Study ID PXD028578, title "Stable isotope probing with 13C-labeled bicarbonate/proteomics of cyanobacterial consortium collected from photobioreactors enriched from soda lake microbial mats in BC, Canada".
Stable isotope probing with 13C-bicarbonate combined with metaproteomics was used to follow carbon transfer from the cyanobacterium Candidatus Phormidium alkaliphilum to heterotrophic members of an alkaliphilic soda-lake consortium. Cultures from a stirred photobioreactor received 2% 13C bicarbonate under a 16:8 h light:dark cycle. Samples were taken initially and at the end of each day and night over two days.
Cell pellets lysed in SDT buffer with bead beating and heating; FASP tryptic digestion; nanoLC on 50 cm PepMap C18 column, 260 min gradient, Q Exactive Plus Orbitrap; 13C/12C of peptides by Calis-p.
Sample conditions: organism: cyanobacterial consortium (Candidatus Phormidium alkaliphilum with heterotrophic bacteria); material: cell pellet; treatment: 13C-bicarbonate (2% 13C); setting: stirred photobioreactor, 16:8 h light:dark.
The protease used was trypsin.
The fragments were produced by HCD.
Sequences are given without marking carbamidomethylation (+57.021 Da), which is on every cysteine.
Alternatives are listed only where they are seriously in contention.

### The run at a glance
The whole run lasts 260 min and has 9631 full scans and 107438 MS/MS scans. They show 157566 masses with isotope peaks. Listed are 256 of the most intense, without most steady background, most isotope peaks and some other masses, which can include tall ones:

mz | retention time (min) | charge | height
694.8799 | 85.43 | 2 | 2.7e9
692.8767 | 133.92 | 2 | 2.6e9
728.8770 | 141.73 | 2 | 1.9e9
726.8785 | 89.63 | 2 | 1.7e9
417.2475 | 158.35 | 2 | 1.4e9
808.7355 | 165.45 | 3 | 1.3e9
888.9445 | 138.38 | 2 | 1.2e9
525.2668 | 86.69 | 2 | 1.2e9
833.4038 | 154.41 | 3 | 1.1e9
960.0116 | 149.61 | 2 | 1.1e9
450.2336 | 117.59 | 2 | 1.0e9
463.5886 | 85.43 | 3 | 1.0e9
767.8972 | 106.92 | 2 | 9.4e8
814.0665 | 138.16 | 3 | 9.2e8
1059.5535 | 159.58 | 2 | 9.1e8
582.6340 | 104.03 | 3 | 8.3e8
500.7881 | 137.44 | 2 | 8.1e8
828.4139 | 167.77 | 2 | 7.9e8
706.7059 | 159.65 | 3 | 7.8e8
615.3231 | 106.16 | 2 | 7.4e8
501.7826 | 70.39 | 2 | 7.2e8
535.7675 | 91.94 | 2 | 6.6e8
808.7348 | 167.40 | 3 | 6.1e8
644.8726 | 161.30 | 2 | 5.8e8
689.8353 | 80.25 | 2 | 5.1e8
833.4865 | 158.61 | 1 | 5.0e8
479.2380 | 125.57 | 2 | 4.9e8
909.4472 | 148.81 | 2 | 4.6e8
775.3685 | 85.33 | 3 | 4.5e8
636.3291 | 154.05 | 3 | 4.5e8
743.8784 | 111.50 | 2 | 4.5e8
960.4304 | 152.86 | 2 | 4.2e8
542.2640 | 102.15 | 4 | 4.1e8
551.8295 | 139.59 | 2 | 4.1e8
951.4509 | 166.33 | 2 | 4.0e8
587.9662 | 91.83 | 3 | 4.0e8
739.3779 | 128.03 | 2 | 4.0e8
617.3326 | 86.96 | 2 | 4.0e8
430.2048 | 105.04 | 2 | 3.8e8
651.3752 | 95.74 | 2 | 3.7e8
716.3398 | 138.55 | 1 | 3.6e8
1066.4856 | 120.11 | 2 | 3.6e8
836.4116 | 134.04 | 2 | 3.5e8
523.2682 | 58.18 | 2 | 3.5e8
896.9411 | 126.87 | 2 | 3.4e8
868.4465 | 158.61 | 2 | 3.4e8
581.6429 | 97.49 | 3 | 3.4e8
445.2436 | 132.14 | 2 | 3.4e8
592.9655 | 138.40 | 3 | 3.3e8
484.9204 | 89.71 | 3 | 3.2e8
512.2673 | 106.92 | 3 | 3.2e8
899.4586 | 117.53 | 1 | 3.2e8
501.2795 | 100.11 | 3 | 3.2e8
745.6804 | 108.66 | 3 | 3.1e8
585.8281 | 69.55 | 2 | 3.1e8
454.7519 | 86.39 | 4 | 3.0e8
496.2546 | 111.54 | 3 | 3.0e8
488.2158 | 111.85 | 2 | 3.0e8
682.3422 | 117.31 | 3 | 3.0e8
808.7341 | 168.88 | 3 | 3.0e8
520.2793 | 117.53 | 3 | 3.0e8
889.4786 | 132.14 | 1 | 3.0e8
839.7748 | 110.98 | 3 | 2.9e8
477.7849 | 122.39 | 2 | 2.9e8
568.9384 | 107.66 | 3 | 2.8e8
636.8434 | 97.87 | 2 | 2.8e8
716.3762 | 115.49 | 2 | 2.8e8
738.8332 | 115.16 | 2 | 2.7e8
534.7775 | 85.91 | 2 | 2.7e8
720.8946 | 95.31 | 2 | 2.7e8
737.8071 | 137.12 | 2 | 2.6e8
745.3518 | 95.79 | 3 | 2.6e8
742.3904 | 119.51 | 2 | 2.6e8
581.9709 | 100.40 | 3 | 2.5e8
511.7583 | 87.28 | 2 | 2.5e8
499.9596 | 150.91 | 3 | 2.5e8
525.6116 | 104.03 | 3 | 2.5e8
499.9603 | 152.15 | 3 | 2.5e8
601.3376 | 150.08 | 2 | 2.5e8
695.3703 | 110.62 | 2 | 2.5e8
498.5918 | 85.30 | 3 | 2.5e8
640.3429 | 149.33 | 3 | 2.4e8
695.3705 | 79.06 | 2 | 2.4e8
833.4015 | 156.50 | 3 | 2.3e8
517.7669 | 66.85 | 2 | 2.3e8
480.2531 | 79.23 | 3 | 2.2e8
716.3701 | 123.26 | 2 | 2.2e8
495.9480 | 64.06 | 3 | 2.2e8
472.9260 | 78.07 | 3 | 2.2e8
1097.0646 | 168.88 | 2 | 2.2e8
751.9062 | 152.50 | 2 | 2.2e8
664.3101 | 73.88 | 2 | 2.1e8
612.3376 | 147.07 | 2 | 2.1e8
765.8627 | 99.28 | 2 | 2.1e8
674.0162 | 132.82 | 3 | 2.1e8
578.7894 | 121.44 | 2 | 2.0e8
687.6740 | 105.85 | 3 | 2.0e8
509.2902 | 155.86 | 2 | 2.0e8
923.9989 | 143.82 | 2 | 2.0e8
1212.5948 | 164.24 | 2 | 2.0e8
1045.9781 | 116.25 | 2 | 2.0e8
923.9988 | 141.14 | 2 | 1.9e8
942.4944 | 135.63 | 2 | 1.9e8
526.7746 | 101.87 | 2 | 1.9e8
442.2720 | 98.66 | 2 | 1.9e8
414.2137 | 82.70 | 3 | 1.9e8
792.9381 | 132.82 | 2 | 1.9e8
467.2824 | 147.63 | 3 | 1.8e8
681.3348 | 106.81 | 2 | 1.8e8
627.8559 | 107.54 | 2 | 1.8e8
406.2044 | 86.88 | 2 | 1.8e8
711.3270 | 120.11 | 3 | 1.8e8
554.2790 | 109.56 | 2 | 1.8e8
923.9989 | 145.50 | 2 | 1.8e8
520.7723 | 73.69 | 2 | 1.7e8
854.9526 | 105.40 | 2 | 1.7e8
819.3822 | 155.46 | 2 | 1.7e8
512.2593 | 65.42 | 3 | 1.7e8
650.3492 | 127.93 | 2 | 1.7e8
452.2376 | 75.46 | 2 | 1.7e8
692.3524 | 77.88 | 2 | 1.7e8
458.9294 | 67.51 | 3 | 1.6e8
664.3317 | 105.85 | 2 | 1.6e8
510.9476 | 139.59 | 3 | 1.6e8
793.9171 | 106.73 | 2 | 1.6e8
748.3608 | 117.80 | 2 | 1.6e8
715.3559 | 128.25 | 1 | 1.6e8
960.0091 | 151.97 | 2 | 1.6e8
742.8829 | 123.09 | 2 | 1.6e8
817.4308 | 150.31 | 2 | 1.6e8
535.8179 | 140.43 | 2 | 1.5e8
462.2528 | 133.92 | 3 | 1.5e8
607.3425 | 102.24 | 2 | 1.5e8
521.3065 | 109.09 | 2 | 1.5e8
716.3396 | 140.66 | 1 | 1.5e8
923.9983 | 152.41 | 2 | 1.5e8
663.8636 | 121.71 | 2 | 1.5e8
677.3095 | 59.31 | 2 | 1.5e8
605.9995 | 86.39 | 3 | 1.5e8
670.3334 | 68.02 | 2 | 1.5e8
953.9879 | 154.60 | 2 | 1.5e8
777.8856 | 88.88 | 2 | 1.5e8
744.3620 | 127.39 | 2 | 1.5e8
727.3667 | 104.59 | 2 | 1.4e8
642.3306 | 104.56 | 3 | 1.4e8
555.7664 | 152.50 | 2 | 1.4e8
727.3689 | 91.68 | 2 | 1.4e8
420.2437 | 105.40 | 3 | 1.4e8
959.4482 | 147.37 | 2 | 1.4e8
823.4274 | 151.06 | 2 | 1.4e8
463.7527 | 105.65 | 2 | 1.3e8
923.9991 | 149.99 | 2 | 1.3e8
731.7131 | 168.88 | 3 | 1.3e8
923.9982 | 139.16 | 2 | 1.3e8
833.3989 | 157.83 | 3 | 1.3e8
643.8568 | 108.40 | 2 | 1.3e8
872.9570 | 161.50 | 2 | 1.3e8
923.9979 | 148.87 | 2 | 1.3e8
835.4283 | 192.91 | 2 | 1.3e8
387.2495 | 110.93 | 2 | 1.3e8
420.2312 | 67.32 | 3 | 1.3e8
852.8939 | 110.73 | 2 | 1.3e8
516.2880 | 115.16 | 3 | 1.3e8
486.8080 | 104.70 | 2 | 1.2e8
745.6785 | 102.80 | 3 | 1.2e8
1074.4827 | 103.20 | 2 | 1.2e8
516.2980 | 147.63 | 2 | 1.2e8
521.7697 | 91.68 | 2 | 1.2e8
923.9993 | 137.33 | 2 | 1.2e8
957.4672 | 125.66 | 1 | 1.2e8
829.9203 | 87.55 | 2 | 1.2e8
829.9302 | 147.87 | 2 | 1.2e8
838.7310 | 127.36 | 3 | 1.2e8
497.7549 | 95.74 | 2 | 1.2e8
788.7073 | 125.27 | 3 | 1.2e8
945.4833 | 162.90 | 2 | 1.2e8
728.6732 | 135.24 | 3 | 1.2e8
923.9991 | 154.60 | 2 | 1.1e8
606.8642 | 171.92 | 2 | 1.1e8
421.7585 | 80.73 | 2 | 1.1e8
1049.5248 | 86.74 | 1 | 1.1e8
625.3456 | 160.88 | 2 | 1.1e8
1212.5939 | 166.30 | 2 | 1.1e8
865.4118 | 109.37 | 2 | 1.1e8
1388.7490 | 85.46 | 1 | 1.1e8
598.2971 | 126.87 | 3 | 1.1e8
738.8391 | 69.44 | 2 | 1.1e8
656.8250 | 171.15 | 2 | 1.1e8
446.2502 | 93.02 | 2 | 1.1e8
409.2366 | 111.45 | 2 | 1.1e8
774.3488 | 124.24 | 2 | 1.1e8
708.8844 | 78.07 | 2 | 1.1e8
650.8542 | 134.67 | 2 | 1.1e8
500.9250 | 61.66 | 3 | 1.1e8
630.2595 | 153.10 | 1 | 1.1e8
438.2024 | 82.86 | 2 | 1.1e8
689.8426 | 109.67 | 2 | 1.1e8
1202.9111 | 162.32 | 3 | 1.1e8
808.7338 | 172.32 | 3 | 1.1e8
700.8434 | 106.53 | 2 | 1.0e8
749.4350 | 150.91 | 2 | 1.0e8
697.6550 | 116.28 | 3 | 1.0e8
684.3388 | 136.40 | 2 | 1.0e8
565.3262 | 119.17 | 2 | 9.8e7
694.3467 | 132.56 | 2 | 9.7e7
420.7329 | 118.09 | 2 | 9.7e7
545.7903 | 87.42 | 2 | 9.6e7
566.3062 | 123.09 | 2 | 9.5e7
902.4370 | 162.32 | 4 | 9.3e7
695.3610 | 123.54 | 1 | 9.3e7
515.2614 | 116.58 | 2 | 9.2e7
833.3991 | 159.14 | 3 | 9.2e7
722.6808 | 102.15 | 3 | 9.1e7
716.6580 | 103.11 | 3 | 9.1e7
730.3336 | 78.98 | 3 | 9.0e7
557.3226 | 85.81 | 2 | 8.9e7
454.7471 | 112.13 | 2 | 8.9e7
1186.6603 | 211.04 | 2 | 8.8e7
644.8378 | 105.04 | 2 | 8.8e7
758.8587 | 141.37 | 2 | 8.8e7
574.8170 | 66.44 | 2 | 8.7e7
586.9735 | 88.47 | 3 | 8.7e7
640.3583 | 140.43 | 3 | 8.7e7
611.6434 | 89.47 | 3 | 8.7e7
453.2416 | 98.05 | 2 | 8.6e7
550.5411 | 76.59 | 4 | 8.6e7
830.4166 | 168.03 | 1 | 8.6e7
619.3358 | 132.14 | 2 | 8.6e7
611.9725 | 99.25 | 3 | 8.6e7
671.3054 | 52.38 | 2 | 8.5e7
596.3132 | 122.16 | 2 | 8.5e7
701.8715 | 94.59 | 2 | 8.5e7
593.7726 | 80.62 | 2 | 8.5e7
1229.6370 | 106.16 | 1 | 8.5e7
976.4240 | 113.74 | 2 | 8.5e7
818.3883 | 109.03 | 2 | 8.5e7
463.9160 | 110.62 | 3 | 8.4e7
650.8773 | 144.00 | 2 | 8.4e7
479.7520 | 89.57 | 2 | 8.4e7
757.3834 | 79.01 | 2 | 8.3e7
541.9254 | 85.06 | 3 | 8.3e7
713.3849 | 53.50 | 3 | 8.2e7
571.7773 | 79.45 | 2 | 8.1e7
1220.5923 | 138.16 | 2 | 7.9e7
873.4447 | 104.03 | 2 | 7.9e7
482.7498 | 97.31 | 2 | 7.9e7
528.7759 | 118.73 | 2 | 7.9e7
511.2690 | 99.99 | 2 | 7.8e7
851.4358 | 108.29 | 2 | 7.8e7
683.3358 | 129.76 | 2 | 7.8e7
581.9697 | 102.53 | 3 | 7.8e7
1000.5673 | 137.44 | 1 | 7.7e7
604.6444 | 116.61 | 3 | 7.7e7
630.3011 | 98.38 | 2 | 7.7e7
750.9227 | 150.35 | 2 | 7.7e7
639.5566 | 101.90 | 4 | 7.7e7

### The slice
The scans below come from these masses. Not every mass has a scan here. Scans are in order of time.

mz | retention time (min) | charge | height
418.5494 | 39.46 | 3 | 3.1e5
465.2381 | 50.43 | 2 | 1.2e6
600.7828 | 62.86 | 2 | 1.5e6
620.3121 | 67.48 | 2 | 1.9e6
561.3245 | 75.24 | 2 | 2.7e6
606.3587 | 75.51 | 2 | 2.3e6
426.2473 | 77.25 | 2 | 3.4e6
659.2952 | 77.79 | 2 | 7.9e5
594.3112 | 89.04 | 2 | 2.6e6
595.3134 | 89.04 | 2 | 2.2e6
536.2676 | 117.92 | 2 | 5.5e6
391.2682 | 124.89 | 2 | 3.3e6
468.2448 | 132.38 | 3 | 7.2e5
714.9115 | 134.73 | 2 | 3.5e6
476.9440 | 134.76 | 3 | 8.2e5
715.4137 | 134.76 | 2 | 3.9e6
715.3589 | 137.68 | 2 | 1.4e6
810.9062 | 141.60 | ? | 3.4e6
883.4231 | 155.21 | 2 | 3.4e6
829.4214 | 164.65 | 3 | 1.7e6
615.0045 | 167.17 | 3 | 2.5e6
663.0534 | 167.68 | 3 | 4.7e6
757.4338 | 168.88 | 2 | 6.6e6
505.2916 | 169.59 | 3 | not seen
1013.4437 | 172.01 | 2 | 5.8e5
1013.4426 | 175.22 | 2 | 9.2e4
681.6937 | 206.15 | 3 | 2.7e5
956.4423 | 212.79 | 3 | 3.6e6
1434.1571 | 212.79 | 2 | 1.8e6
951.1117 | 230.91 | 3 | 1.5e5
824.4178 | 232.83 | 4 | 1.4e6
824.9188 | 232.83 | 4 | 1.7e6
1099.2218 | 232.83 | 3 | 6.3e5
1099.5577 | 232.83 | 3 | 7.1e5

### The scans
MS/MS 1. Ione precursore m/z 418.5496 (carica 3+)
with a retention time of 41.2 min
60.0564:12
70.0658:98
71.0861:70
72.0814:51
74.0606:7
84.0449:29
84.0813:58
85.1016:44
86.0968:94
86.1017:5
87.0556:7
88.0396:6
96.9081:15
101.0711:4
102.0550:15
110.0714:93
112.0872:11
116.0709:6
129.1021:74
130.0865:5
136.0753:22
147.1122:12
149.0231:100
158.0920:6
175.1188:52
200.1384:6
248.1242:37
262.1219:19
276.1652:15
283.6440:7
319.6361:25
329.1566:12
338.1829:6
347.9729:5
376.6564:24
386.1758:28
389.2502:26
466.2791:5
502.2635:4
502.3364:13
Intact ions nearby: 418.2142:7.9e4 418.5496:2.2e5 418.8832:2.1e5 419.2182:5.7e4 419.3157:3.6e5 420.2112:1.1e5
Top hit: RGDGHDNILTR
Confidence in the match: 99%
Fragment ions: immonium L/I at 86.0968, immonium H at 110.0714, y1 at 175.1188, b4 at 386.1758, y3 at 389.2502, b6^2 at 319.6361, b7^2 at 376.6564, b5^2 at 262.1219, y2 at 276.1652, y4 at 502.3364, b3 at 329.1566, immonium R-NH3 at 112.0872, immonium T at 74.0606, immonium N at 87.0556, y1-NH3 at 158.0920, immonium D at 88.0396

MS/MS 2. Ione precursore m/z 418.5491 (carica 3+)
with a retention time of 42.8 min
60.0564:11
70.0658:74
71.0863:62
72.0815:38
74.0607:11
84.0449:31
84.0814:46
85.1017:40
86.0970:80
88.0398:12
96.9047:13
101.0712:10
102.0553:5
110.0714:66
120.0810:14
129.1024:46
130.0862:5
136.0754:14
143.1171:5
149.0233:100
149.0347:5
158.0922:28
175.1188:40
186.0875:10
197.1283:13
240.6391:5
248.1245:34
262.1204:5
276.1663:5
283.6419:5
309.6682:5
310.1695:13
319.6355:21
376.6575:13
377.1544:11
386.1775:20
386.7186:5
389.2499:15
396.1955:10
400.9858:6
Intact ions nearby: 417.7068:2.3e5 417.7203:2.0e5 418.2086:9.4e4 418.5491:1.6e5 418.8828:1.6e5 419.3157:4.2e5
The same precursor as scan 1, but 2 min later. Recurring here: that scan's b4, b5^2, b6^2, b7^2, y1, y2 and y3.
Top hit: RGDGHDNILTR
Confidence in the match: 99%
Fragment ions: immonium L/I at 86.0970, immonium H at 110.0714, y1 at 175.1188, y1-NH3 at 158.0922, b6^2 at 319.6355, b4 at 386.1775, y3 at 389.2499, b7^2 at 376.6575, immonium D at 88.0398, immonium T at 74.0607, b5^2 at 262.1204, y2 at 276.1663

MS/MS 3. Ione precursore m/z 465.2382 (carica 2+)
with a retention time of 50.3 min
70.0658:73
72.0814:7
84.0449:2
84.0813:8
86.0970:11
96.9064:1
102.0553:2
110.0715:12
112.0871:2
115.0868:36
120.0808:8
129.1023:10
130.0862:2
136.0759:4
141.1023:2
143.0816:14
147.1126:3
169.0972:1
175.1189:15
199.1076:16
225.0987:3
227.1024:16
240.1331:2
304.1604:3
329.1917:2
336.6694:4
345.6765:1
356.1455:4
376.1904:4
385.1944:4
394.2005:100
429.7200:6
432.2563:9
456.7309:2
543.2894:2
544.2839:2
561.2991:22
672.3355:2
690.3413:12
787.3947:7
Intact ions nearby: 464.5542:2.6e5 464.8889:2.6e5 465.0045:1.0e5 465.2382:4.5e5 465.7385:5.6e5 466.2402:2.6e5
Top hit: AAPDSINNK
Confidence in the match: 90%
Fragment ions: y7^2 at 394.2005, immonium P at 70.0658, a2 at 115.0868, b2 at 143.0816, y6 at 690.3413, immonium L/I at 86.0970, y1-H2O at 129.1023, immonium K-NH3 at 84.0813, y7 at 787.3947, y8^2 at 429.7200, y7-H2O^2 at 385.1944, y6-H2O^2 at 336.6694, y1 at 147.1126, b3 at 240.1331, y6-H2O at 672.3355, internal AP-CO at 141.1023, y1-NH3 at 130.0862, internal AP at 169.0972, y6^2 at 345.6765

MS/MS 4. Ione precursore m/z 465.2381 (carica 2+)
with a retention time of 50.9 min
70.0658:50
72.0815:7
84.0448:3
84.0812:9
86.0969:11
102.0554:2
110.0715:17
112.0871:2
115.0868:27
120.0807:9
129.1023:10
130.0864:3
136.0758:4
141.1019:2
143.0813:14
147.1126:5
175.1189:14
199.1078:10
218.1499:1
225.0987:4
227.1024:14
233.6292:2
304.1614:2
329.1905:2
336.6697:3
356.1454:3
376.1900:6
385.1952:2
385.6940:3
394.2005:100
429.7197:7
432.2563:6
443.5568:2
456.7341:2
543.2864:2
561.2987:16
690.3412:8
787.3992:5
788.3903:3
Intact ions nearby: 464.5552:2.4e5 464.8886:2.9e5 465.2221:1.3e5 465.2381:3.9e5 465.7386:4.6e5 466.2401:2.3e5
Same precursor as scan 3. Shared peaks include scan 3's b2, y1, y6, y7, y7^2 and y8^2.
Top hit: AAPDSINNK
Confidence in the match: 95%
Fragment ions: y7^2 at 394.2005, immonium P at 70.0658, a2 at 115.0868, b2 at 143.0813, immonium L/I at 86.0969, y1-H2O at 129.1023, immonium K-NH3 at 84.0812, y6 at 690.3412, y8^2 at 429.7197, y7 at 787.3992, y1 at 147.1126, y6-H2O^2 at 336.6697, y1-NH3 at 130.0864, y7-H2O^2 at 385.1952

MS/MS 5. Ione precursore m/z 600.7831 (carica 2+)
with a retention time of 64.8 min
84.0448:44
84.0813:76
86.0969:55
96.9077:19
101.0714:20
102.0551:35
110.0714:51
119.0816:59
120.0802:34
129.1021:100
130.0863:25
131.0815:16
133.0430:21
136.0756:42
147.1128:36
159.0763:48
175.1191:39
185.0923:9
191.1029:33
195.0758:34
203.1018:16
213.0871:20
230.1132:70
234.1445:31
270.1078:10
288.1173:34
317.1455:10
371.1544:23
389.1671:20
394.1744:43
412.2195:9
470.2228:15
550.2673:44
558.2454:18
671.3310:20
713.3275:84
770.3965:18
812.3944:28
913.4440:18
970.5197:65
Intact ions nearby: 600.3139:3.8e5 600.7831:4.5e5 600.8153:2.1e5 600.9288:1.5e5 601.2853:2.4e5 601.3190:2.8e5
Top hit: TGETVYGVCSK
Confidence in the match: 99%
Fragment ions: y1-H2O at 129.1021, y6 at 713.3275, immonium K-NH3 at 84.0813, b2 at 159.0763, y5 at 550.2673, immonium E-H2O at 84.0448, y3 at 394.1744, immonium Y at 136.0756, y1 at 147.1128, immonium E at 102.0551, b3 at 288.1173, y2 at 234.1445, y7 at 812.3944, y1-NH3 at 130.0863, b4-H2O at 371.1544, immonium C(cam) at 133.0430, b4 at 389.1671, y8 at 913.4440, a2 at 131.0815, b5-H2O at 470.2228, b3-H2O at 270.1078

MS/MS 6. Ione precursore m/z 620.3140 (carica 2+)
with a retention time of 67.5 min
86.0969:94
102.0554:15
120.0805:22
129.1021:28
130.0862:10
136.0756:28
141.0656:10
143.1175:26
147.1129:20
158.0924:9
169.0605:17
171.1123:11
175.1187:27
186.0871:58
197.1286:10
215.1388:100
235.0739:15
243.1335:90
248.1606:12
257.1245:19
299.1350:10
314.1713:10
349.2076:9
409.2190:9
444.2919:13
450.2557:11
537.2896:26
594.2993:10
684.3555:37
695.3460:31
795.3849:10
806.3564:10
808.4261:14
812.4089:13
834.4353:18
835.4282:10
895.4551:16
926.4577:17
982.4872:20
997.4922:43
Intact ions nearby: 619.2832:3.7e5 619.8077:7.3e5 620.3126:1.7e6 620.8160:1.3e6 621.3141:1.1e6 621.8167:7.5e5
Top hit: LEANQFSTTTK
Confidence in the match: 99%
Fragment ions: a2 at 215.1388, immonium L/I at 86.0969, b2 at 243.1335, internal AN at 186.0871, y9 at 997.4922, y6 at 684.3555, y1-H2O at 129.1021, y5 at 537.2896, immonium F at 120.0805, y1 at 147.1129, y8 at 926.4577, immonium E at 102.0554, y7 at 812.4089, y2 at 248.1606, y4 at 450.2557, y7-NH3 at 795.3849, y1-NH3 at 130.0862, b3 at 314.1713, y3 at 349.2076, internal AN-CO at 158.0924

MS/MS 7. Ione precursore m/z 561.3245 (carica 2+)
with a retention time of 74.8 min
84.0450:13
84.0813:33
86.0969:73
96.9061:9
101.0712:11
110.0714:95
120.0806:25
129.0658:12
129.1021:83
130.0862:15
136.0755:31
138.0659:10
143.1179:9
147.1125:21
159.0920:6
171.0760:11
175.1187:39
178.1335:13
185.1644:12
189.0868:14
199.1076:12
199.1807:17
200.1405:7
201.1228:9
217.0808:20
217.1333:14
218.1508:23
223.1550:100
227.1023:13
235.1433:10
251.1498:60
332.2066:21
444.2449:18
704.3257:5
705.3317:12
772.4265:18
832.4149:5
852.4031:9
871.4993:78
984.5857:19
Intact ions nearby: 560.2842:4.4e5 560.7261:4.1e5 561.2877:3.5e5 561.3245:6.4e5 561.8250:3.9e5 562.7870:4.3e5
Top hit: HIVQELVQR
Confidence in the match: 99%
Fragment ions: a2 at 223.1550, immonium H at 110.0714, y7 at 871.4993, immonium L/I at 86.0969, b2 at 251.1498, y1 at 175.1187, b3-H2O at 332.2066, y8 at 984.5857, y6 at 772.4265, immonium E-H2O at 84.0450, immonium Q at 101.0712

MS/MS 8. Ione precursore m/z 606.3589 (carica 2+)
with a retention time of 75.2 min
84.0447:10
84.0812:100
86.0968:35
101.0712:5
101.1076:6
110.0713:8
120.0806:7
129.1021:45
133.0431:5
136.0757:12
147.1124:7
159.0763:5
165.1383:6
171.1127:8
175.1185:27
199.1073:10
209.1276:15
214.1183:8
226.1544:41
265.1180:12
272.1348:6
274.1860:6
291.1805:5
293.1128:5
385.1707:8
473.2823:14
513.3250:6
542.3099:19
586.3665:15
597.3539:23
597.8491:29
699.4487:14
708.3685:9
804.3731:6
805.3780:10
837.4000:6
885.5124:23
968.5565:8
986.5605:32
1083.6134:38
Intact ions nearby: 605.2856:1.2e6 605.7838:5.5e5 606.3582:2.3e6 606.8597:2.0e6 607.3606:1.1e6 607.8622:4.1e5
Top hit: ASPKELLNLAR
Confidence in the match: 90%
Fragment ions: immonium K-NH3 at 84.0812, immonium L/I at 86.0968, precursor-NH3^2 at 597.8491, y1 at 175.1185, precursor-H2O^2 at 597.3539, y5 at 586.3665, y4 at 473.2823, y6 at 699.4487, immonium E-H2O at 84.0447, immonium K at 101.1076, b2 at 159.0763

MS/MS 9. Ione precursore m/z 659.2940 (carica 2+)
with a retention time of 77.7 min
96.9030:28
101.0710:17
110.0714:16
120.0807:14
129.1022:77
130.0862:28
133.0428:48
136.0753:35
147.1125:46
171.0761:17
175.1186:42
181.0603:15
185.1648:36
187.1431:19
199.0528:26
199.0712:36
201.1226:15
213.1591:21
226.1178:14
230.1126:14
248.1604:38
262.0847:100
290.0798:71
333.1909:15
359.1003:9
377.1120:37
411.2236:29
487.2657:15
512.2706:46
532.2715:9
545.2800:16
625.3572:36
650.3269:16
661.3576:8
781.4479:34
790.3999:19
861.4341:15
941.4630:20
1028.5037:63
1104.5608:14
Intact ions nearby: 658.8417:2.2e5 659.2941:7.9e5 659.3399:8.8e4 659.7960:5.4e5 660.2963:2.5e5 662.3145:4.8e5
Top hit: CESCGVLTYTK
Confidence in the match: 99%
Fragment ions: a2 at 262.0847, y1-H2O at 129.1022, b2 at 290.0798, y9 at 1028.5037, a1 at 133.0428, y1 at 147.1125, y4 at 512.2706, y2 at 248.1604, b3 at 377.1120, y5 at 625.3572, internal VL-CO at 185.1648, immonium Y at 136.0753, y7 at 781.4479, y3 at 411.2236, y1-NH3 at 130.0862, internal VL at 213.1591, b3-H2O at 359.1003

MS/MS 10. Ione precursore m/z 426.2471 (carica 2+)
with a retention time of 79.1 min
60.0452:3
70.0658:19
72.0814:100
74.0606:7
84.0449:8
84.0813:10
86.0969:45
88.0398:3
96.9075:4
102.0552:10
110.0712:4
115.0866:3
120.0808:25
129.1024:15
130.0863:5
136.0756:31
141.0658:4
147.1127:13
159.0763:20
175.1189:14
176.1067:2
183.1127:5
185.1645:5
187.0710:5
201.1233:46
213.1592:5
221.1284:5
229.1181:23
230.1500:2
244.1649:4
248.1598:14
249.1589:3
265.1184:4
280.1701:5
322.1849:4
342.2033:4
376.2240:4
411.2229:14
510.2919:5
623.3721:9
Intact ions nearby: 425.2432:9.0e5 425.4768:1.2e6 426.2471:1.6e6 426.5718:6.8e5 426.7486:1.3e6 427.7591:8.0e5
Top hit: VELVYTK
Confidence in the match: 99%
Fragment ions: immonium V at 72.0814, a2 at 201.1233, immonium L/I at 86.0969, immonium Y at 136.0756, b2 at 229.1181, y1-H2O at 129.1024, y3 at 411.2229, y2 at 248.1598, y1 at 147.1127, immonium K-NH3 at 84.0813, immonium E at 102.0552, y5 at 623.3721, immonium E-H2O at 84.0449, immonium T at 74.0606, y4 at 510.2919, internal LV at 213.1592, y1-NH3 at 130.0863, internal LV-CO at 185.1645, b3 at 342.2033, internal LVY at 376.2240, internal YT at 265.1184, y2-H2O at 230.1500

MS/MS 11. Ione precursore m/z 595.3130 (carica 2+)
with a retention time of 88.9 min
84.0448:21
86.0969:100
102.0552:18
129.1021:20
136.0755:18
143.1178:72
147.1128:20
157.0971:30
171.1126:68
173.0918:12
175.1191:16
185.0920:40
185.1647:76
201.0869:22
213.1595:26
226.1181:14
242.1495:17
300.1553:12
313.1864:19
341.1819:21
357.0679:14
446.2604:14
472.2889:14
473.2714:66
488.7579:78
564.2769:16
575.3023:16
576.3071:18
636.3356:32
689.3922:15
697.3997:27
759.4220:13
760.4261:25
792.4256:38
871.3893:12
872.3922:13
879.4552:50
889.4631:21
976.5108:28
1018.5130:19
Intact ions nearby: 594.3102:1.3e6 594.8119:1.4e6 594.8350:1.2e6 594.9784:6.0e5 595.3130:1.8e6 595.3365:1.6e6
Top hit: VAEEAIEAVEK isolated at M+2
Confidence in the match: 99%
Fragment ions: immonium L/I at 86.0969, a2 at 143.1178, b2 at 171.1126, y7 13C at 760.4261, immonium E-H2O at 84.0448, y1-H2O at 129.1021, y1 at 147.1128, y5 13C at 576.3071, immonium E at 102.0552, y5 at 575.3023, y4 at 446.2604, y7 at 759.4220, b3 at 300.1553

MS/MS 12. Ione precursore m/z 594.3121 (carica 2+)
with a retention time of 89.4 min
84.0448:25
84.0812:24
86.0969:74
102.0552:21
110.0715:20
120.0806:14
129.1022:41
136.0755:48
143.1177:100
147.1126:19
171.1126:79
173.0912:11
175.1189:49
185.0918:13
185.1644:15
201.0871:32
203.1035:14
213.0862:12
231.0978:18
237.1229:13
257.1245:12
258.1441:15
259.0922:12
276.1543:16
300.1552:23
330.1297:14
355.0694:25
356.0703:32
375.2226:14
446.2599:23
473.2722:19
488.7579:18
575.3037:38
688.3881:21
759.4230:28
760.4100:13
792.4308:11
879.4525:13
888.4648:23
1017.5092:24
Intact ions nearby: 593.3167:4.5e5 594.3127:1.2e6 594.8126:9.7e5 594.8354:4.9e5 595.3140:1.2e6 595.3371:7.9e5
Top hit: VAEEAIEAVEK
Confidence in the match: 99%
Fragment ions: a2 at 143.1177, b2 at 171.1126, immonium L/I at 86.0969, y1-H2O at 129.1022, y5 at 575.3037, internal AE at 201.0871, y7 at 759.4230, immonium E-H2O at 84.0448, immonium K-NH3 at 84.0812, y9 at 1017.5092, y4 at 446.2599, b3 at 300.1552, y8 at 888.4648, y6 at 688.3881, immonium E at 102.0552, y1 at 147.1126, internal EE-CO at 231.0978, y2 at 276.1543, y2-H2O at 258.1441, internal AEE at 330.1297, y3 at 375.2226, internal EE at 259.0922, internal AE-CO at 173.0912

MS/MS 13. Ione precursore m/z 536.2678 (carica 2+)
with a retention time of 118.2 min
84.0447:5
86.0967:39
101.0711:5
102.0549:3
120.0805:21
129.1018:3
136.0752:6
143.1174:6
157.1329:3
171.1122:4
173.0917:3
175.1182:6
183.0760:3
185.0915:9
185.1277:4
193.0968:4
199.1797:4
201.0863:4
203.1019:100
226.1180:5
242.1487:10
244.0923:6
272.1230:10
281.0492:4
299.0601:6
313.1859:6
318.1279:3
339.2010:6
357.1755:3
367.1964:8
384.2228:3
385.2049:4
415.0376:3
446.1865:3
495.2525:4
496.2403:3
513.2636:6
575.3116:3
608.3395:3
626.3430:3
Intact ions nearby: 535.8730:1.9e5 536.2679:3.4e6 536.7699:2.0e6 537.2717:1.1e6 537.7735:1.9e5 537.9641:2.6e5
Top hit: EAALQIAGDPS
Confidence in the match: 99%
Fragment ions: y2 at 203.1019, immonium L/I at 86.0967, internal LQ at 242.1487, b3 at 272.1230, y2-H2O at 185.0915, b4-H2O at 367.1964, internal ALQ at 313.1859, b5 at 513.2636, internal AGD at 244.0923, immonium Q at 101.0711, immonium E-H2O at 84.0447, b5-H2O at 495.2525, b2 at 201.0863, b4 at 385.2049, internal AL at 185.1277, a1 at 102.0549, internal AL-CO at 157.1329, internal AALQ at 384.2228, b2-H2O at 183.0760, b6 at 626.3430, internal IAGD at 357.1755, b5-NH3 at 496.2403, y5 at 446.1865, a2 at 173.0917, b6-H2O at 608.3395, y3 at 318.1279

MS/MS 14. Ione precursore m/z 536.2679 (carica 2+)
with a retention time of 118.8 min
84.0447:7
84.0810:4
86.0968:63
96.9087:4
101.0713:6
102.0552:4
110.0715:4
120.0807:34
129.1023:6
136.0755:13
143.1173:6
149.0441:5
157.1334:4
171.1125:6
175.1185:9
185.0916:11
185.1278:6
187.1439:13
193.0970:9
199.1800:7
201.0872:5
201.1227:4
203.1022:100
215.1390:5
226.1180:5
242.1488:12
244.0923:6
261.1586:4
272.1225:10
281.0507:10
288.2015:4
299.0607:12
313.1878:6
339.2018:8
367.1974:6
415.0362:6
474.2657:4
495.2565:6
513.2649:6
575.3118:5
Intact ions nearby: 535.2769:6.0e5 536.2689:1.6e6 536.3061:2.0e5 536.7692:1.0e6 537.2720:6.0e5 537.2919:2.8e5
The same precursor as scan 13. Shared peaks include that scan's b2, b3, b5 and y2.
Top hit: EAALQIAGDPS
Confidence in the match: 65%
Alternative assignments: something unlisted - 35%
Fragment ions: y2 at 203.1022, immonium L/I at 86.0968, internal LQ at 242.1488, y2-H2O at 185.0916, b3 at 272.1225, immonium E-H2O at 84.0447, b5-H2O at 495.2565, internal AL at 185.1278, immonium Q at 101.0713, internal AGD at 244.0923, b5 at 513.2649, internal ALQ at 313.1878, b4-H2O at 367.1974, b2 at 201.0872, a1 at 102.0552, internal AL-CO at 157.1334

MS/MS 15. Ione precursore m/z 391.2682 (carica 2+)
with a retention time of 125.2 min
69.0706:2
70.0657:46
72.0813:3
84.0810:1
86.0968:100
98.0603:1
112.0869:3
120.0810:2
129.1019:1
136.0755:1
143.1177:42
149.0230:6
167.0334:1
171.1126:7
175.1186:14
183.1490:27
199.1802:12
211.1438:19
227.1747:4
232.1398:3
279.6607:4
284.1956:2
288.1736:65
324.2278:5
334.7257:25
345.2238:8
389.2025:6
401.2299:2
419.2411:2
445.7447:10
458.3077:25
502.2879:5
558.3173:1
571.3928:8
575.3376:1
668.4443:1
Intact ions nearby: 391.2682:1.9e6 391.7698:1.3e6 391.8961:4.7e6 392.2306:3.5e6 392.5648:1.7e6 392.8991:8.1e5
Top hit: IPLLIGR
Confidence in the match: 99%
Fragment ions: immonium L/I at 86.0968, immonium P at 70.0657, internal IG-CO at 143.1177, a2 at 183.1490, y6^2 at 334.7257, y4 at 458.3077, b2 at 211.1438, y1 at 175.1186, internal LL-CO at 199.1802, y3 at 345.2238, y5 at 571.3928, internal IG at 171.1126, b3 at 324.2278, internal LL at 227.1747, y2 at 232.1398, immonium R-NH3 at 112.0869, internal LIG at 284.1956, y6 at 668.4443

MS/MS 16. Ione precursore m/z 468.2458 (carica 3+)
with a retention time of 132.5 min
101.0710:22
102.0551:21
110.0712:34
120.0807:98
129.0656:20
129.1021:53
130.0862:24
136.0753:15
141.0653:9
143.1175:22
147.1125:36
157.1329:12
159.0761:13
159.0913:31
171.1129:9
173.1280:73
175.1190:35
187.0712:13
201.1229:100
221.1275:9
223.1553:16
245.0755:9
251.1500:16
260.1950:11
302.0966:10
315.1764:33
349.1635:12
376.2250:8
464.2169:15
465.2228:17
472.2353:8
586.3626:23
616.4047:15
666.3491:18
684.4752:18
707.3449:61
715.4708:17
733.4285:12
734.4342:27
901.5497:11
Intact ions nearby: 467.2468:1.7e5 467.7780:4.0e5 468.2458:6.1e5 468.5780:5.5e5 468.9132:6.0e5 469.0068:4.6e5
Top hit: AGEDEWVDKILK
Confidence in the match: 99%
Fragment ions: y1-H2O at 129.1021, y1 at 147.1125, immonium W at 159.0913, y1-NH3 at 130.0862, a2 at 101.0710, immonium E at 102.0551, b2 at 129.0656, y11^2 at 666.3491, y6 at 715.4708, y5 at 616.4047, y2 at 260.1950, y7 at 901.5497, internal GED at 302.0966

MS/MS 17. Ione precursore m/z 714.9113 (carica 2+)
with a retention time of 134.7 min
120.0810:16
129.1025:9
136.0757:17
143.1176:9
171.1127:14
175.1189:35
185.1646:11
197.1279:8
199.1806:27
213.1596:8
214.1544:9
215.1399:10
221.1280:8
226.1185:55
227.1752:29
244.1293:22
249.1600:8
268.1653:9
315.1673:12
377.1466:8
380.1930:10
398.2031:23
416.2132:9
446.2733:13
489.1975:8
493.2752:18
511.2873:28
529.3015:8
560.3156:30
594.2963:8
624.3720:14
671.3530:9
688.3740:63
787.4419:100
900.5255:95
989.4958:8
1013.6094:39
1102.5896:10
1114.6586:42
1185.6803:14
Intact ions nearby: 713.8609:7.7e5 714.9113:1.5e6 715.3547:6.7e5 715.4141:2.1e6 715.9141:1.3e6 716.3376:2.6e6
Top hit: GSVATLLVQNGTLR
Confidence in the match: 99%
Fragment ions: y7 at 787.4419, y8 at 900.5255, y6 at 688.3740, b3-H2O at 226.1185, y10 at 1114.6586, y9 at 1013.6094, y1 at 175.1189, y5 at 560.3156, internal LL at 227.1752, b6-H2O at 511.2873, internal LL-CO at 199.1806, b5-H2O at 398.2031, b3 at 244.1293, b7-H2O at 624.3720, internal VA at 171.1127, y4 at 446.2733, b4 at 315.1673, internal LV-CO at 185.1646, internal TL at 215.1399, y6-NH3 at 671.3530, internal VA-CO at 143.1176, b5 at 416.2132, internal LV at 213.1596, internal TL-H2O at 197.1279, b6 at 529.3015

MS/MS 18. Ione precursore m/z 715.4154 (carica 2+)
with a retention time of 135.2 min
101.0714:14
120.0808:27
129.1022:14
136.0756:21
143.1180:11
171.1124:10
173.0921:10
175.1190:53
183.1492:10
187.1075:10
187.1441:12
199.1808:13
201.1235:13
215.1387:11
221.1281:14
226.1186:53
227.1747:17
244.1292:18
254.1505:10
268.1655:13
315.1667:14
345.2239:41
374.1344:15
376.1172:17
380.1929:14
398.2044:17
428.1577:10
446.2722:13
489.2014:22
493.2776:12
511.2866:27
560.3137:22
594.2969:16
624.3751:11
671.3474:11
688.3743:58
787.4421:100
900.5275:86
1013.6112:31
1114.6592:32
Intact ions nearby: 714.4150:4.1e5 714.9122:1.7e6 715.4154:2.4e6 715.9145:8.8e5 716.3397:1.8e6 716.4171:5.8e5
Top hit: GSVATLLVQNGTLR isolated at M+1
Confidence in the match: 99%
Fragment ions: y7 at 787.4421, y8 at 900.5275, y6 at 688.3743, b3-H2O at 226.1186, y1 at 175.1190, y10 at 1114.6592, y9 at 1013.6112, b6-H2O at 511.2866, y5 at 560.3137, b3 at 244.1292, internal LL at 227.1747, b5-H2O at 398.2044, b4 at 315.1667, immonium Q at 101.0714, internal LL-CO at 199.1808, y4 at 446.2722, internal TL-CO at 187.1441, b7-H2O at 624.3751, internal VA-CO at 143.1180, internal TL at 215.1387, y6-NH3 at 671.3474, internal SV at 187.1075, internal AT at 173.0921, internal VA at 171.1124

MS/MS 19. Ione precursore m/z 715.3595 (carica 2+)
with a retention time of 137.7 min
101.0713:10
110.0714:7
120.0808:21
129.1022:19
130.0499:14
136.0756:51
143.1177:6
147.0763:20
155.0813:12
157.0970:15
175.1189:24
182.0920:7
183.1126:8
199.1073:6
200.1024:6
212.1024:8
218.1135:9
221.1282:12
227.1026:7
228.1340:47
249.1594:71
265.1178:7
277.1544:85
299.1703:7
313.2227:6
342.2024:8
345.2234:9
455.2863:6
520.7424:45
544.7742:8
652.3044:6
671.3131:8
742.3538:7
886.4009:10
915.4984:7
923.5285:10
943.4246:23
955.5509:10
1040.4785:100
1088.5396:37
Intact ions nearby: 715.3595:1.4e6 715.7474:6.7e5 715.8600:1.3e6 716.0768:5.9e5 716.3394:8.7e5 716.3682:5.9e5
Top hit: YLIPGGSAGYFER
Confidence in the match: 99%
Fragment ions: y10 at 1040.4785, b2 at 277.1544, a2 at 249.1594, immonium Y at 136.0756, y10^2 at 520.7424, y1 at 175.1189, y9 at 943.4246, immonium F at 120.0808, internal PG at 155.0813, y8 at 886.4009, internal PGG at 212.1024, y5 at 671.3131, y6 at 742.3538

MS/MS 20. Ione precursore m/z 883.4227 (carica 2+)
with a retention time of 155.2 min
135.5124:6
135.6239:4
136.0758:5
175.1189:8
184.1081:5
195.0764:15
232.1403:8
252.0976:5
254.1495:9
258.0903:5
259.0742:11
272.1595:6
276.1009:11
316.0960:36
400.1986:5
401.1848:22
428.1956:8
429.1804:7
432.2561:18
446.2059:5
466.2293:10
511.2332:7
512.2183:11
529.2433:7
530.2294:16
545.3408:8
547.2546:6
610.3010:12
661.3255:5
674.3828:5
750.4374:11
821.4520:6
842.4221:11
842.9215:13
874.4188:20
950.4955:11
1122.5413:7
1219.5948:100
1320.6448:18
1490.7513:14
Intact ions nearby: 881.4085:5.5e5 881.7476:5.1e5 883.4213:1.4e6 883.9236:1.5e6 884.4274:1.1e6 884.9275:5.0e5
Top hit: QM[Oxidation]GLTPGDEFEISLGR
Confidence in the match: 99%
Fragment ions: y11 at 1219.5948, b3-NH3 at 316.0960, precursor-H2O^2 at 874.4188, y4 at 432.2561, y12 at 1320.6448, b5-NH3 at 530.2294, y14 at 1490.7513, y11^2 at 610.3010, b2 at 276.1009, y8 at 950.4955, b2-NH3 at 259.0742, internal GLT-H2O at 254.1495, y5 at 545.3408, y1 at 175.1189, y2 at 232.1403, b4-H2O at 428.1956, b4-NH3 at 429.1804, y10 at 1122.5413, b5-H2O at 529.2433, b5 at 547.2546, y7 at 821.4520, internal GLT at 272.1595, b4 at 446.2059, b2-H2O at 258.0903, y6 at 674.3828

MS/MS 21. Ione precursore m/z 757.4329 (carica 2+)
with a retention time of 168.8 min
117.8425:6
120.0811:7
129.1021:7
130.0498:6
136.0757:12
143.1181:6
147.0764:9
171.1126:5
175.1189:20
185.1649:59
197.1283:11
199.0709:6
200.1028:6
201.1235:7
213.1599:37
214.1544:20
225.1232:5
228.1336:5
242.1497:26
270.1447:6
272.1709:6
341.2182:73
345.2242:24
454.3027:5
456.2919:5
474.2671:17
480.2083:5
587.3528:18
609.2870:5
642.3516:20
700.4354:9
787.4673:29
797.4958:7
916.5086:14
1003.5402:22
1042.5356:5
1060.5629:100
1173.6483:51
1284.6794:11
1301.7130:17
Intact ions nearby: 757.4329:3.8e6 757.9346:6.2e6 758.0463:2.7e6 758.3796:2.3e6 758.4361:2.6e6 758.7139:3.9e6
Top hit: VIQLGSESLLEGLR
Confidence in the match: 99%
Fragment ions: y10 at 1060.5629, b3 at 341.2182, a2 at 185.1649, y11 at 1173.6483, b2 at 213.1599, y7 at 787.4673, internal IQ at 242.1497, y3 at 345.2242, y9 at 1003.5402, y12-H2O^2 at 642.3516, internal IQ-CO at 214.1544, y1 at 175.1189, y5 at 587.3528, y12 at 1301.7130, y4 at 474.2671, y8 at 916.5086, y12-NH3 at 1284.6794, y6 at 700.4354, internal SL at 201.1235, internal LG-CO at 143.1181, internal LG at 171.1126, b4 at 454.3027

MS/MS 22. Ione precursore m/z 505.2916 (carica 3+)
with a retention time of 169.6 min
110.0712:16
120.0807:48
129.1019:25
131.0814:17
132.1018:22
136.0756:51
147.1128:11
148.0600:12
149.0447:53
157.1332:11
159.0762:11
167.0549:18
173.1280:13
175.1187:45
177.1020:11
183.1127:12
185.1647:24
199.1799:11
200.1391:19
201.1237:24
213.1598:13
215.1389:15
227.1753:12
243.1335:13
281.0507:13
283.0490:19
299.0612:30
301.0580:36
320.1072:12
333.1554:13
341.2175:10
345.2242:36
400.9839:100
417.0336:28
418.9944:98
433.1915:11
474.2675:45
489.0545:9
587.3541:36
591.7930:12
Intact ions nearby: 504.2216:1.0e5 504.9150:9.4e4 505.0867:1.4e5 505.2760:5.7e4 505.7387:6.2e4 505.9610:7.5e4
Same neutral mass as scan 21, at another charge. Recurring here: that scan's b2, b3, y1, y3, y4 and y5.
Top hit: VIQLGSESLLEGLR
Confidence in the match: 90%
Fragment ions: y1 at 175.1187, y4 at 474.2675, y5 at 587.3541, y3 at 345.2242, a2 at 185.1647, b2 at 213.1598, b3 at 341.2175

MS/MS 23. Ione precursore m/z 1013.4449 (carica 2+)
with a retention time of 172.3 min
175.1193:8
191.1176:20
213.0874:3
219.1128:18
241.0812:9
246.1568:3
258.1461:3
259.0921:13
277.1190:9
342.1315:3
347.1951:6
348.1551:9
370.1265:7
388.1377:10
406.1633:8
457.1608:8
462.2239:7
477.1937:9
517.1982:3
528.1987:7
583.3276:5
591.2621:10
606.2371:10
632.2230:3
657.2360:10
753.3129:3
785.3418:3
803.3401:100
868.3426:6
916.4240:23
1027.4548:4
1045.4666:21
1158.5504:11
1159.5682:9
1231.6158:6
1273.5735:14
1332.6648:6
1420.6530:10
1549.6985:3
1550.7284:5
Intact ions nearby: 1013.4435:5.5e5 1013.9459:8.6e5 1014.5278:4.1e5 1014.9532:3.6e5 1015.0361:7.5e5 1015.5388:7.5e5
Top hit: AFEEEFDIEIPDEDAEK
Confidence in the match: 99%
Fragment ions: y7 at 803.3401, y8 at 916.4240, y9 at 1045.4666, a2 at 191.1176, b2 at 219.1128, y11 at 1273.5735, internal EE at 259.0921, y10 at 1158.5504, y12 at 1420.6530, y5 at 591.2621, b5 at 606.2371, internal EEE at 388.1377, internal PDEDAE at 657.2360, b3 at 348.1551, internal EE-H2O at 241.0812, b4 at 477.1937, internal FE at 277.1190, internal FEE at 406.1633, internal EEE-H2O at 370.1265, y4 at 462.2239, b7 at 868.3426, y3 at 347.1951, y9-H2O at 1027.4548, y7-H2O at 785.3418, b6 at 753.3129, y2-H2O at 258.1461, y13 at 1549.6985, internal PDE at 342.1315, internal PD at 213.0874

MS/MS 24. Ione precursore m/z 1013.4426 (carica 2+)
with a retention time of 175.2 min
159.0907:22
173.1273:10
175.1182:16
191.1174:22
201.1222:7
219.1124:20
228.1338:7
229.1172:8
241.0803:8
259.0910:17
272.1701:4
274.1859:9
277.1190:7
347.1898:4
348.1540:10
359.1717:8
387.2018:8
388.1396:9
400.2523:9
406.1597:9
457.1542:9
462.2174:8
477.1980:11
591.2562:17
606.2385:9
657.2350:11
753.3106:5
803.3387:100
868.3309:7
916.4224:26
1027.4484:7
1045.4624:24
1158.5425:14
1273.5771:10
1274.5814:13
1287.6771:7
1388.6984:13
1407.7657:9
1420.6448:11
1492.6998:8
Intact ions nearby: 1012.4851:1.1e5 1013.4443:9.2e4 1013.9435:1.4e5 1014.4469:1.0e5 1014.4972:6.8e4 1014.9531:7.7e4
Same precursor as scan 23, but 3 min later. The peaks in common include scan 23's y4, y5, y7, y8, y9, y10, y11 and y12.
Top hit: AFEEEFDIEIPDEDAEK
Confidence in the match: 99%
Fragment ions: y7 at 803.3387, y8 at 916.4224, y9 at 1045.4624, a2 at 191.1174, b2 at 219.1124, y5 at 591.2562, internal EE at 259.0910, y10 at 1158.5425, y11 13C at 1274.5814, y12 at 1420.6448, b4 at 477.1980, internal PDEDAE at 657.2350, y11 at 1273.5771, b3 at 348.1540, internal PDED at 457.1542, internal FEE at 406.1597, b5 at 606.2385, y4 at 462.2174, internal DI at 229.1172, internal EE-H2O at 241.0803, b7 at 868.3309, y9-H2O at 1027.4484, internal FE at 277.1190, internal DI-CO at 201.1222, b6 at 753.3106, y3 at 347.1898

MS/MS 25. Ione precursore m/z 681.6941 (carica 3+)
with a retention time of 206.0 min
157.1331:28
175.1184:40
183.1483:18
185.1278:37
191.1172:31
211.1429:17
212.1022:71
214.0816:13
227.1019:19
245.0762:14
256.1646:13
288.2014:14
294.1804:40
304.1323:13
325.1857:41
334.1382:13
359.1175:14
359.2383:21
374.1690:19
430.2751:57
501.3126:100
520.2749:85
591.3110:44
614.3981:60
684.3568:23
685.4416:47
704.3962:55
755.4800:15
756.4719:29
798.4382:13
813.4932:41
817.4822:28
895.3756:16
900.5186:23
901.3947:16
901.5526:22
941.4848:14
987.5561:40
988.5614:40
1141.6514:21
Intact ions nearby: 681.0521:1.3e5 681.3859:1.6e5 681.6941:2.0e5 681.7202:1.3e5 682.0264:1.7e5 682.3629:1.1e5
Top hit: AFDENPNLPNLLLAPEFK isolated at M+1
Confidence in the match: 90%
Fragment ions: y4 at 520.2749, y6 at 704.3962, y5 at 591.3110, internal PNL at 325.1857, y2 at 294.1804, a2 at 191.1172, y7 at 817.4822, y10 at 1141.6514, internal PEF at 374.1690, b8 at 901.3947, internal DEN at 359.1175, b3 at 334.1382

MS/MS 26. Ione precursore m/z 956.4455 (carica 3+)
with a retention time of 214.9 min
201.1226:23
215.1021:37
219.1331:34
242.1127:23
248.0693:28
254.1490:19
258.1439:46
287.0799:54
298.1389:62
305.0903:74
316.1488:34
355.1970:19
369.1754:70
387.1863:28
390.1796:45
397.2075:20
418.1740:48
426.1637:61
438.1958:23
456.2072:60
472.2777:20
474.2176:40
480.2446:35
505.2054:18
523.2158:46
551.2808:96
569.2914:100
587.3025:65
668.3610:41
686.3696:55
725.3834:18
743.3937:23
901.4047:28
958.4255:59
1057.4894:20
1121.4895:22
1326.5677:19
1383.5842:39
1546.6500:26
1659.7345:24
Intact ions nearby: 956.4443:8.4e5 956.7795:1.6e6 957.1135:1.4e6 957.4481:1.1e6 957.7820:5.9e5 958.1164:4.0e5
Top hit: DVTASLVGPDAGKEM[Oxidation]GVYFDYICSGLS
Confidence in the match: 90%
Fragment ions: b6-H2O at 569.2914, internal CSG at 305.0903, b4-H2O at 369.1754, b6 at 587.3025, b3-H2O at 298.1389, internal YFD at 426.1637, b5-H2O at 456.2072, b7 at 686.3696, internal CSG-H2O at 287.0799, internal ICSG at 418.1740, y3-H2O at 258.1439, y5 at 523.2158, b7-H2O at 668.3610, b5 at 474.2176, b2 at 215.1021, y2 at 219.1331, b3 at 316.1488, internal CS at 248.0693, b4 at 387.1863, b8 at 743.3937, y2-H2O at 201.1226, internal VGP at 254.1490, y5-H2O at 505.2054, b8-H2O at 725.3834

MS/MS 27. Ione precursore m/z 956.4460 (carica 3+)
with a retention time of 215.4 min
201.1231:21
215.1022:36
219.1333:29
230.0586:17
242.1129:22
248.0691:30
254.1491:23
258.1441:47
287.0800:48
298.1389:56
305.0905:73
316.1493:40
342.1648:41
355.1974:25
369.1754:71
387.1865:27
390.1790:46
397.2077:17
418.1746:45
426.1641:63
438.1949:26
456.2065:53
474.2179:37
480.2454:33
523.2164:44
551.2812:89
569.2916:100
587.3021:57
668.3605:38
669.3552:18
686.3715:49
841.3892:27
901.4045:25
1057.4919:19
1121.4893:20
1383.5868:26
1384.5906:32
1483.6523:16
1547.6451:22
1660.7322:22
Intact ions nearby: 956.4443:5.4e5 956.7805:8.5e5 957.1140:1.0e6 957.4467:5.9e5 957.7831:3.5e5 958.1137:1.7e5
The same precursor as scan 26. Recurring here: that scan's b2, b3, b4, b5, b6, b7, y2 and y5.
Top hit: DVTASLVGPDAGKEM[Oxidation]GVYFDYICSGLS
Confidence in the match: 90%
Fragment ions: b6-H2O at 569.2916, internal CSG at 305.0905, b4-H2O at 369.1754, internal YFD at 426.1641, b6 at 587.3021, b3-H2O at 298.1389, b5-H2O at 456.2065, b7 at 686.3715, internal CSG-H2O at 287.0800, y3-H2O at 258.1441, internal ICSG at 418.1746, y5 at 523.2164, b3 at 316.1493, b7-H2O at 668.3605, b5 at 474.2179, b2 at 215.1022, internal CS at 248.0691, y2 at 219.1333, b4 at 387.1865, internal VGP at 254.1491, y2-H2O at 201.1231, internal CS-H2O at 230.0586

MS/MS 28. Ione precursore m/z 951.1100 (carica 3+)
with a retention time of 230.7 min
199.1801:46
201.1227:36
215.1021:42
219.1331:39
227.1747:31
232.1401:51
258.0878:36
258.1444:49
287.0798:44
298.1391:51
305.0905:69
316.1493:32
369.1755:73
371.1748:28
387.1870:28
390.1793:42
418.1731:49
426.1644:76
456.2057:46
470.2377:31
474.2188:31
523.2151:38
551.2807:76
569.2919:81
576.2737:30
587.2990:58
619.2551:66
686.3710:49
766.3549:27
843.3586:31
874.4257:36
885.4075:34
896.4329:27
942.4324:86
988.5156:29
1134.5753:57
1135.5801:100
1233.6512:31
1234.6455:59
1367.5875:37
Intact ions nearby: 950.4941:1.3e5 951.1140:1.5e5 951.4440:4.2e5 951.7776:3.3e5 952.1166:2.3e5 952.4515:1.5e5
Against scan 26, this peptide measures about 16.01 Da lighter. Recurring here: that scan's b2, b3, b4, b5, b6, b7, y2 and y5.
Top hit: DVTASLVGPDAGKEMGVYFDYICSGLS
Confidence in the match: 90%
Fragment ions: b6-H2O at 569.2919, internal YFD at 426.1644, b4-H2O at 369.1755, internal CSG at 305.0905, b6 at 587.2990, b3-H2O at 298.1391, y3-H2O at 258.1444, internal ICSG at 418.1731, b7 at 686.3710, b5-H2O at 456.2057, internal CSG-H2O at 287.0798, b2 at 215.1021, y2 at 219.1331, y5 at 523.2151, y2-H2O at 201.1227, b3 at 316.1493, b5 at 474.2188, b4 at 387.1870

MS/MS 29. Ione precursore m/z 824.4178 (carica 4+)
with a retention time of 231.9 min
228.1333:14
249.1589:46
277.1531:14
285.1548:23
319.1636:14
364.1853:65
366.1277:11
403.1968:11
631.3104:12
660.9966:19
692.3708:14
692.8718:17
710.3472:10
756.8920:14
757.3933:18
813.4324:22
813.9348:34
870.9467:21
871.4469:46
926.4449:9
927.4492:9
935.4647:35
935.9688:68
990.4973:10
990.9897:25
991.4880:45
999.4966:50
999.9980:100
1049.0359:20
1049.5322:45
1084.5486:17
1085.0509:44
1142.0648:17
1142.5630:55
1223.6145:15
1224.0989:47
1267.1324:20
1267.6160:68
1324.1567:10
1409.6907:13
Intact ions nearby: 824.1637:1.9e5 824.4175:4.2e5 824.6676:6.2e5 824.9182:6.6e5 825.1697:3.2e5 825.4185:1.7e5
Top hit: SIYIGNLSYDAVQEDLEEVFREYGTVKR isolated at M+1
Confidence in the match: 85%
Alternative assignments: SIYIGN[Deamidated]LSYDAVQEDLEEVFREYGTVKR - 5%
Deamidation and a 13C precursor both add about 1 Da.
Fragment ions (best match): y16^2 13C at 999.9980, y15^2 13C at 935.9688, b3 at 364.1853, y19^2 13C at 1142.5630, y16^2 at 999.4966, y14^2 13C at 871.4469, y17^2 13C at 1049.5322, y16-NH3^2 13C at 991.4880, y18^2 13C at 1085.0509, y15^2 at 935.4647, y13^2 13C at 813.9348, y16-NH3^2 at 990.9897, internal IGN at 285.1548, y13^2 at 813.4324, y14^2 at 870.9467, y17^2 at 1049.0359, y12^2 13C at 757.3933, y11^2 13C at 692.8718, y19^2 at 1142.0648, y18^2 at 1084.5486, y11^2 at 692.3708, y12^2 at 756.8920, b6-NH3 at 631.3104, internal SYD at 366.1277, y16-H2O^2 at 990.4973

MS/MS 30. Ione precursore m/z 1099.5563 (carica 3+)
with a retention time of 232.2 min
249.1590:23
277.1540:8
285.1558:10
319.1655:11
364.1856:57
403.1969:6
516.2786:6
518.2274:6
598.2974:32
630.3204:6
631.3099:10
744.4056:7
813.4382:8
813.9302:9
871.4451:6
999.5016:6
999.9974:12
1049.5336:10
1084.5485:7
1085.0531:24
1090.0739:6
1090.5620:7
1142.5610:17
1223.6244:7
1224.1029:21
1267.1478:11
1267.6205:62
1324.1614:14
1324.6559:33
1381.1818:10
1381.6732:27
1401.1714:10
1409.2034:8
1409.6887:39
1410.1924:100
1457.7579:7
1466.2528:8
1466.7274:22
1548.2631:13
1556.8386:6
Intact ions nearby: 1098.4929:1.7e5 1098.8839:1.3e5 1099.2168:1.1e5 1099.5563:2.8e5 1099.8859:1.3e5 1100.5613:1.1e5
Top hit: SIYIGNLSYDAVQ[Deamidated]EDLEEVFREYGTVKR isolated at M+2
Confidence in the match: 90%
Fragment ions: y24^2 13C at 1410.1924, y21^2 at 1267.6205, b3 at 364.1856, y24^2 at 1409.6887, y22^2 13C at 1324.6559, y23^2 13C at 1381.6732, y18^2 at 1085.0531, y20^2 at 1224.1029, y19^2 at 1142.5610, y22^2 at 1324.1614, y16^2 at 999.9974, internal IGN at 285.1558, b6-NH3 at 631.3099, y17^2 at 1049.5336, y23^2 at 1381.1818, y24-NH3^2 at 1401.1714, y13^2 at 813.4382, y25^2 at 1466.2528, internal IY at 277.1540, b7-NH3 at 744.4056, b5-H2O at 516.2786, b6-H2O at 630.3204

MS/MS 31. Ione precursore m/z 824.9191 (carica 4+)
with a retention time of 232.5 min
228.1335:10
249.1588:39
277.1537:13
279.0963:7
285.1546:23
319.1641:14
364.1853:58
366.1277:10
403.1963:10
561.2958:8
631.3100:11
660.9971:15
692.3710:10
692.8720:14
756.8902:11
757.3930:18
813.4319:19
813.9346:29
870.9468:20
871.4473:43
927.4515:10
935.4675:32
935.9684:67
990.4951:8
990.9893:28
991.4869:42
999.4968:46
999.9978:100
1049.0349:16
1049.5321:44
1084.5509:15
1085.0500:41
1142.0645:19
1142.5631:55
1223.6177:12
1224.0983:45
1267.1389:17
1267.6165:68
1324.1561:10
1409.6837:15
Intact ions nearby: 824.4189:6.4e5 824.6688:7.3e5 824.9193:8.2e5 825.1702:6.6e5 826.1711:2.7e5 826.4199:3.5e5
Top hit: SIYIGNLSYDAVQEDLEEVFREYGTVKR isolated at M+3
Confidence in the match: 80%
Alternative assignments: SIYIGN[Deamidated]LSYDAVQEDLEEVFREYGTVKR isolated at M+2 - 10%; something unlisted - 10%
Deamidation and a 13C precursor both add about 1 Da.
Fragment ions (best match): y16^2 13C at 999.9978, y15^2 13C at 935.9684, b3 at 364.1853, y19^2 13C at 1142.5631, y16^2 at 999.4968, y17^2 13C at 1049.5321, y14^2 13C at 871.4473, y16-NH3^2 13C at 991.4869, y18^2 13C at 1085.0500, y15^2 at 935.4675, y13^2 13C at 813.9346, y16-NH3^2 at 990.9893, internal IGN at 285.1546, y14^2 at 870.9468, y19^2 at 1142.0645, y13^2 at 813.4319, y12^2 13C at 757.3930, y17^2 at 1049.0349, y18^2 at 1084.5509, y11^2 13C at 692.8720, y12^2 at 756.8902, b6-NH3 at 631.3100, internal SYD at 366.1277, y11^2 at 692.3710, y16-H2O^2 at 990.4951

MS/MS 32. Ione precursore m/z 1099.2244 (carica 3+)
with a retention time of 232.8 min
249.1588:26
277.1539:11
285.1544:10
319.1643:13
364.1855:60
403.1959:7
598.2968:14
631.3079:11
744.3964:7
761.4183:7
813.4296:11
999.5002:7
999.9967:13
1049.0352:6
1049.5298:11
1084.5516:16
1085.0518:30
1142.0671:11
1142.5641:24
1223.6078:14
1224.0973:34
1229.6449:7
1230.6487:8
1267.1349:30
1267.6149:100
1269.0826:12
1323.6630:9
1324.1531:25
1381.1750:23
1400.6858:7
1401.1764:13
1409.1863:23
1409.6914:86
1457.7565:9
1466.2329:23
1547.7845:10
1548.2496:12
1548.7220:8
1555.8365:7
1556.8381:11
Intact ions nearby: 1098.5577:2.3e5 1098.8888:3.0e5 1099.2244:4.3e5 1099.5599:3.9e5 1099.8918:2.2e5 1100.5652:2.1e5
Top hit: SIYIGNLSYDAVQEDLEEVFREYGTVKR isolated at M+2
Confidence in the match: 65%
Alternative assignments: SIYIGNLSYDAVQ[Deamidated]EDLEEVFREYGTVKR isolated at M+1 - 25%; something unlisted - 10%
Deamidation and a 13C precursor both add about 1 Da.
Fragment ions (best match): y24^2 13C at 1409.6914, b3 at 364.1855, y18^2 13C at 1085.0518, y22^2 13C at 1324.1531, y19^2 13C at 1142.5641, y24^2 at 1409.1863, y18^2 at 1084.5516, y20^2 at 1223.6078, y24-NH3^2 13C at 1401.1764, y16^2 13C at 999.9967, y17^2 13C at 1049.5298, b6-NH3 at 631.3079, y13^2 at 813.4296, y19^2 at 1142.0671, internal IGN at 285.1544, y22^2 at 1323.6630, y16^2 at 999.5002, y24-NH3^2 at 1400.6858, b7 at 761.4183, b7-NH3 at 744.3964, y17^2 at 1049.0352

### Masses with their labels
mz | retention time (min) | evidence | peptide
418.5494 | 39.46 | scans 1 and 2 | RGDGHDNILTR
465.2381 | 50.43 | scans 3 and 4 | AAPDSINNK
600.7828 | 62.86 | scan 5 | TGETVYGVCSK
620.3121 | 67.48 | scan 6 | LEANQFSTTTK
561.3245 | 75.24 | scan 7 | HIVQELVQR
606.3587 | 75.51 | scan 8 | ASPKELLNLAR
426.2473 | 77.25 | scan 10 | VELVYTK
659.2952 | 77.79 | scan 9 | CESCGVLTYTK
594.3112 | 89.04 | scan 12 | VAEEAIEAVEK
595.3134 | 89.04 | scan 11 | VAEEAIEAVEK isolated at M+2
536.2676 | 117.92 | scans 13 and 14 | EAALQIAGDPS
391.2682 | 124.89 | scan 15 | IPLLIGR
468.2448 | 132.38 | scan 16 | AGEDEWVDKILK
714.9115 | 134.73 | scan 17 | GSVATLLVQNGTLR
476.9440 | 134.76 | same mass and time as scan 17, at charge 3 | GSVATLLVQNGTLR
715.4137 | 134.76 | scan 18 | GSVATLLVQNGTLR isolated at M+1
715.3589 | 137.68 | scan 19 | YLIPGGSAGYFER
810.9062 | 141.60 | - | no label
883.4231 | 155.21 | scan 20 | QM[Oxidation]GLTPGDEFEISLGR
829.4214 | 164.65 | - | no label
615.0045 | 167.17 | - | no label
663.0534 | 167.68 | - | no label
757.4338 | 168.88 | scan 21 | VIQLGSESLLEGLR
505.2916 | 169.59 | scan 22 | VIQLGSESLLEGLR
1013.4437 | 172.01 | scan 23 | AFEEEFDIEIPDEDAEK
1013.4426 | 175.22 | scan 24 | AFEEEFDIEIPDEDAEK
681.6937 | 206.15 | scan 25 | AFDENPNLPNLLLAPEFK isolated at M+1
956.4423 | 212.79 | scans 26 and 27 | DVTASLVGPDAGKEM[Oxidation]GVYFDYICSGLS
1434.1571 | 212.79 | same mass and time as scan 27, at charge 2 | DVTASLVGPDAGKEM[Oxidation]GVYFDYICSGLS
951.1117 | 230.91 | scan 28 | DVTASLVGPDAGKEMGVYFDYICSGLS
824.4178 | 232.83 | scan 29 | SIYIGNLSYDAVQEDLEEVFREYGTVKR isolated at M+1
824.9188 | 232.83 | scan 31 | SIYIGNLSYDAVQEDLEEVFREYGTVKR isolated at M+3 (uncertain)
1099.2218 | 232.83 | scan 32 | SIYIGNLSYDAVQEDLEEVFREYGTVKR isolated at M+2 (uncertain)
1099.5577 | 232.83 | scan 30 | SIYIGNLSYDAVQ[Deamidated]EDLEEVFREYGTVKR isolated at M+2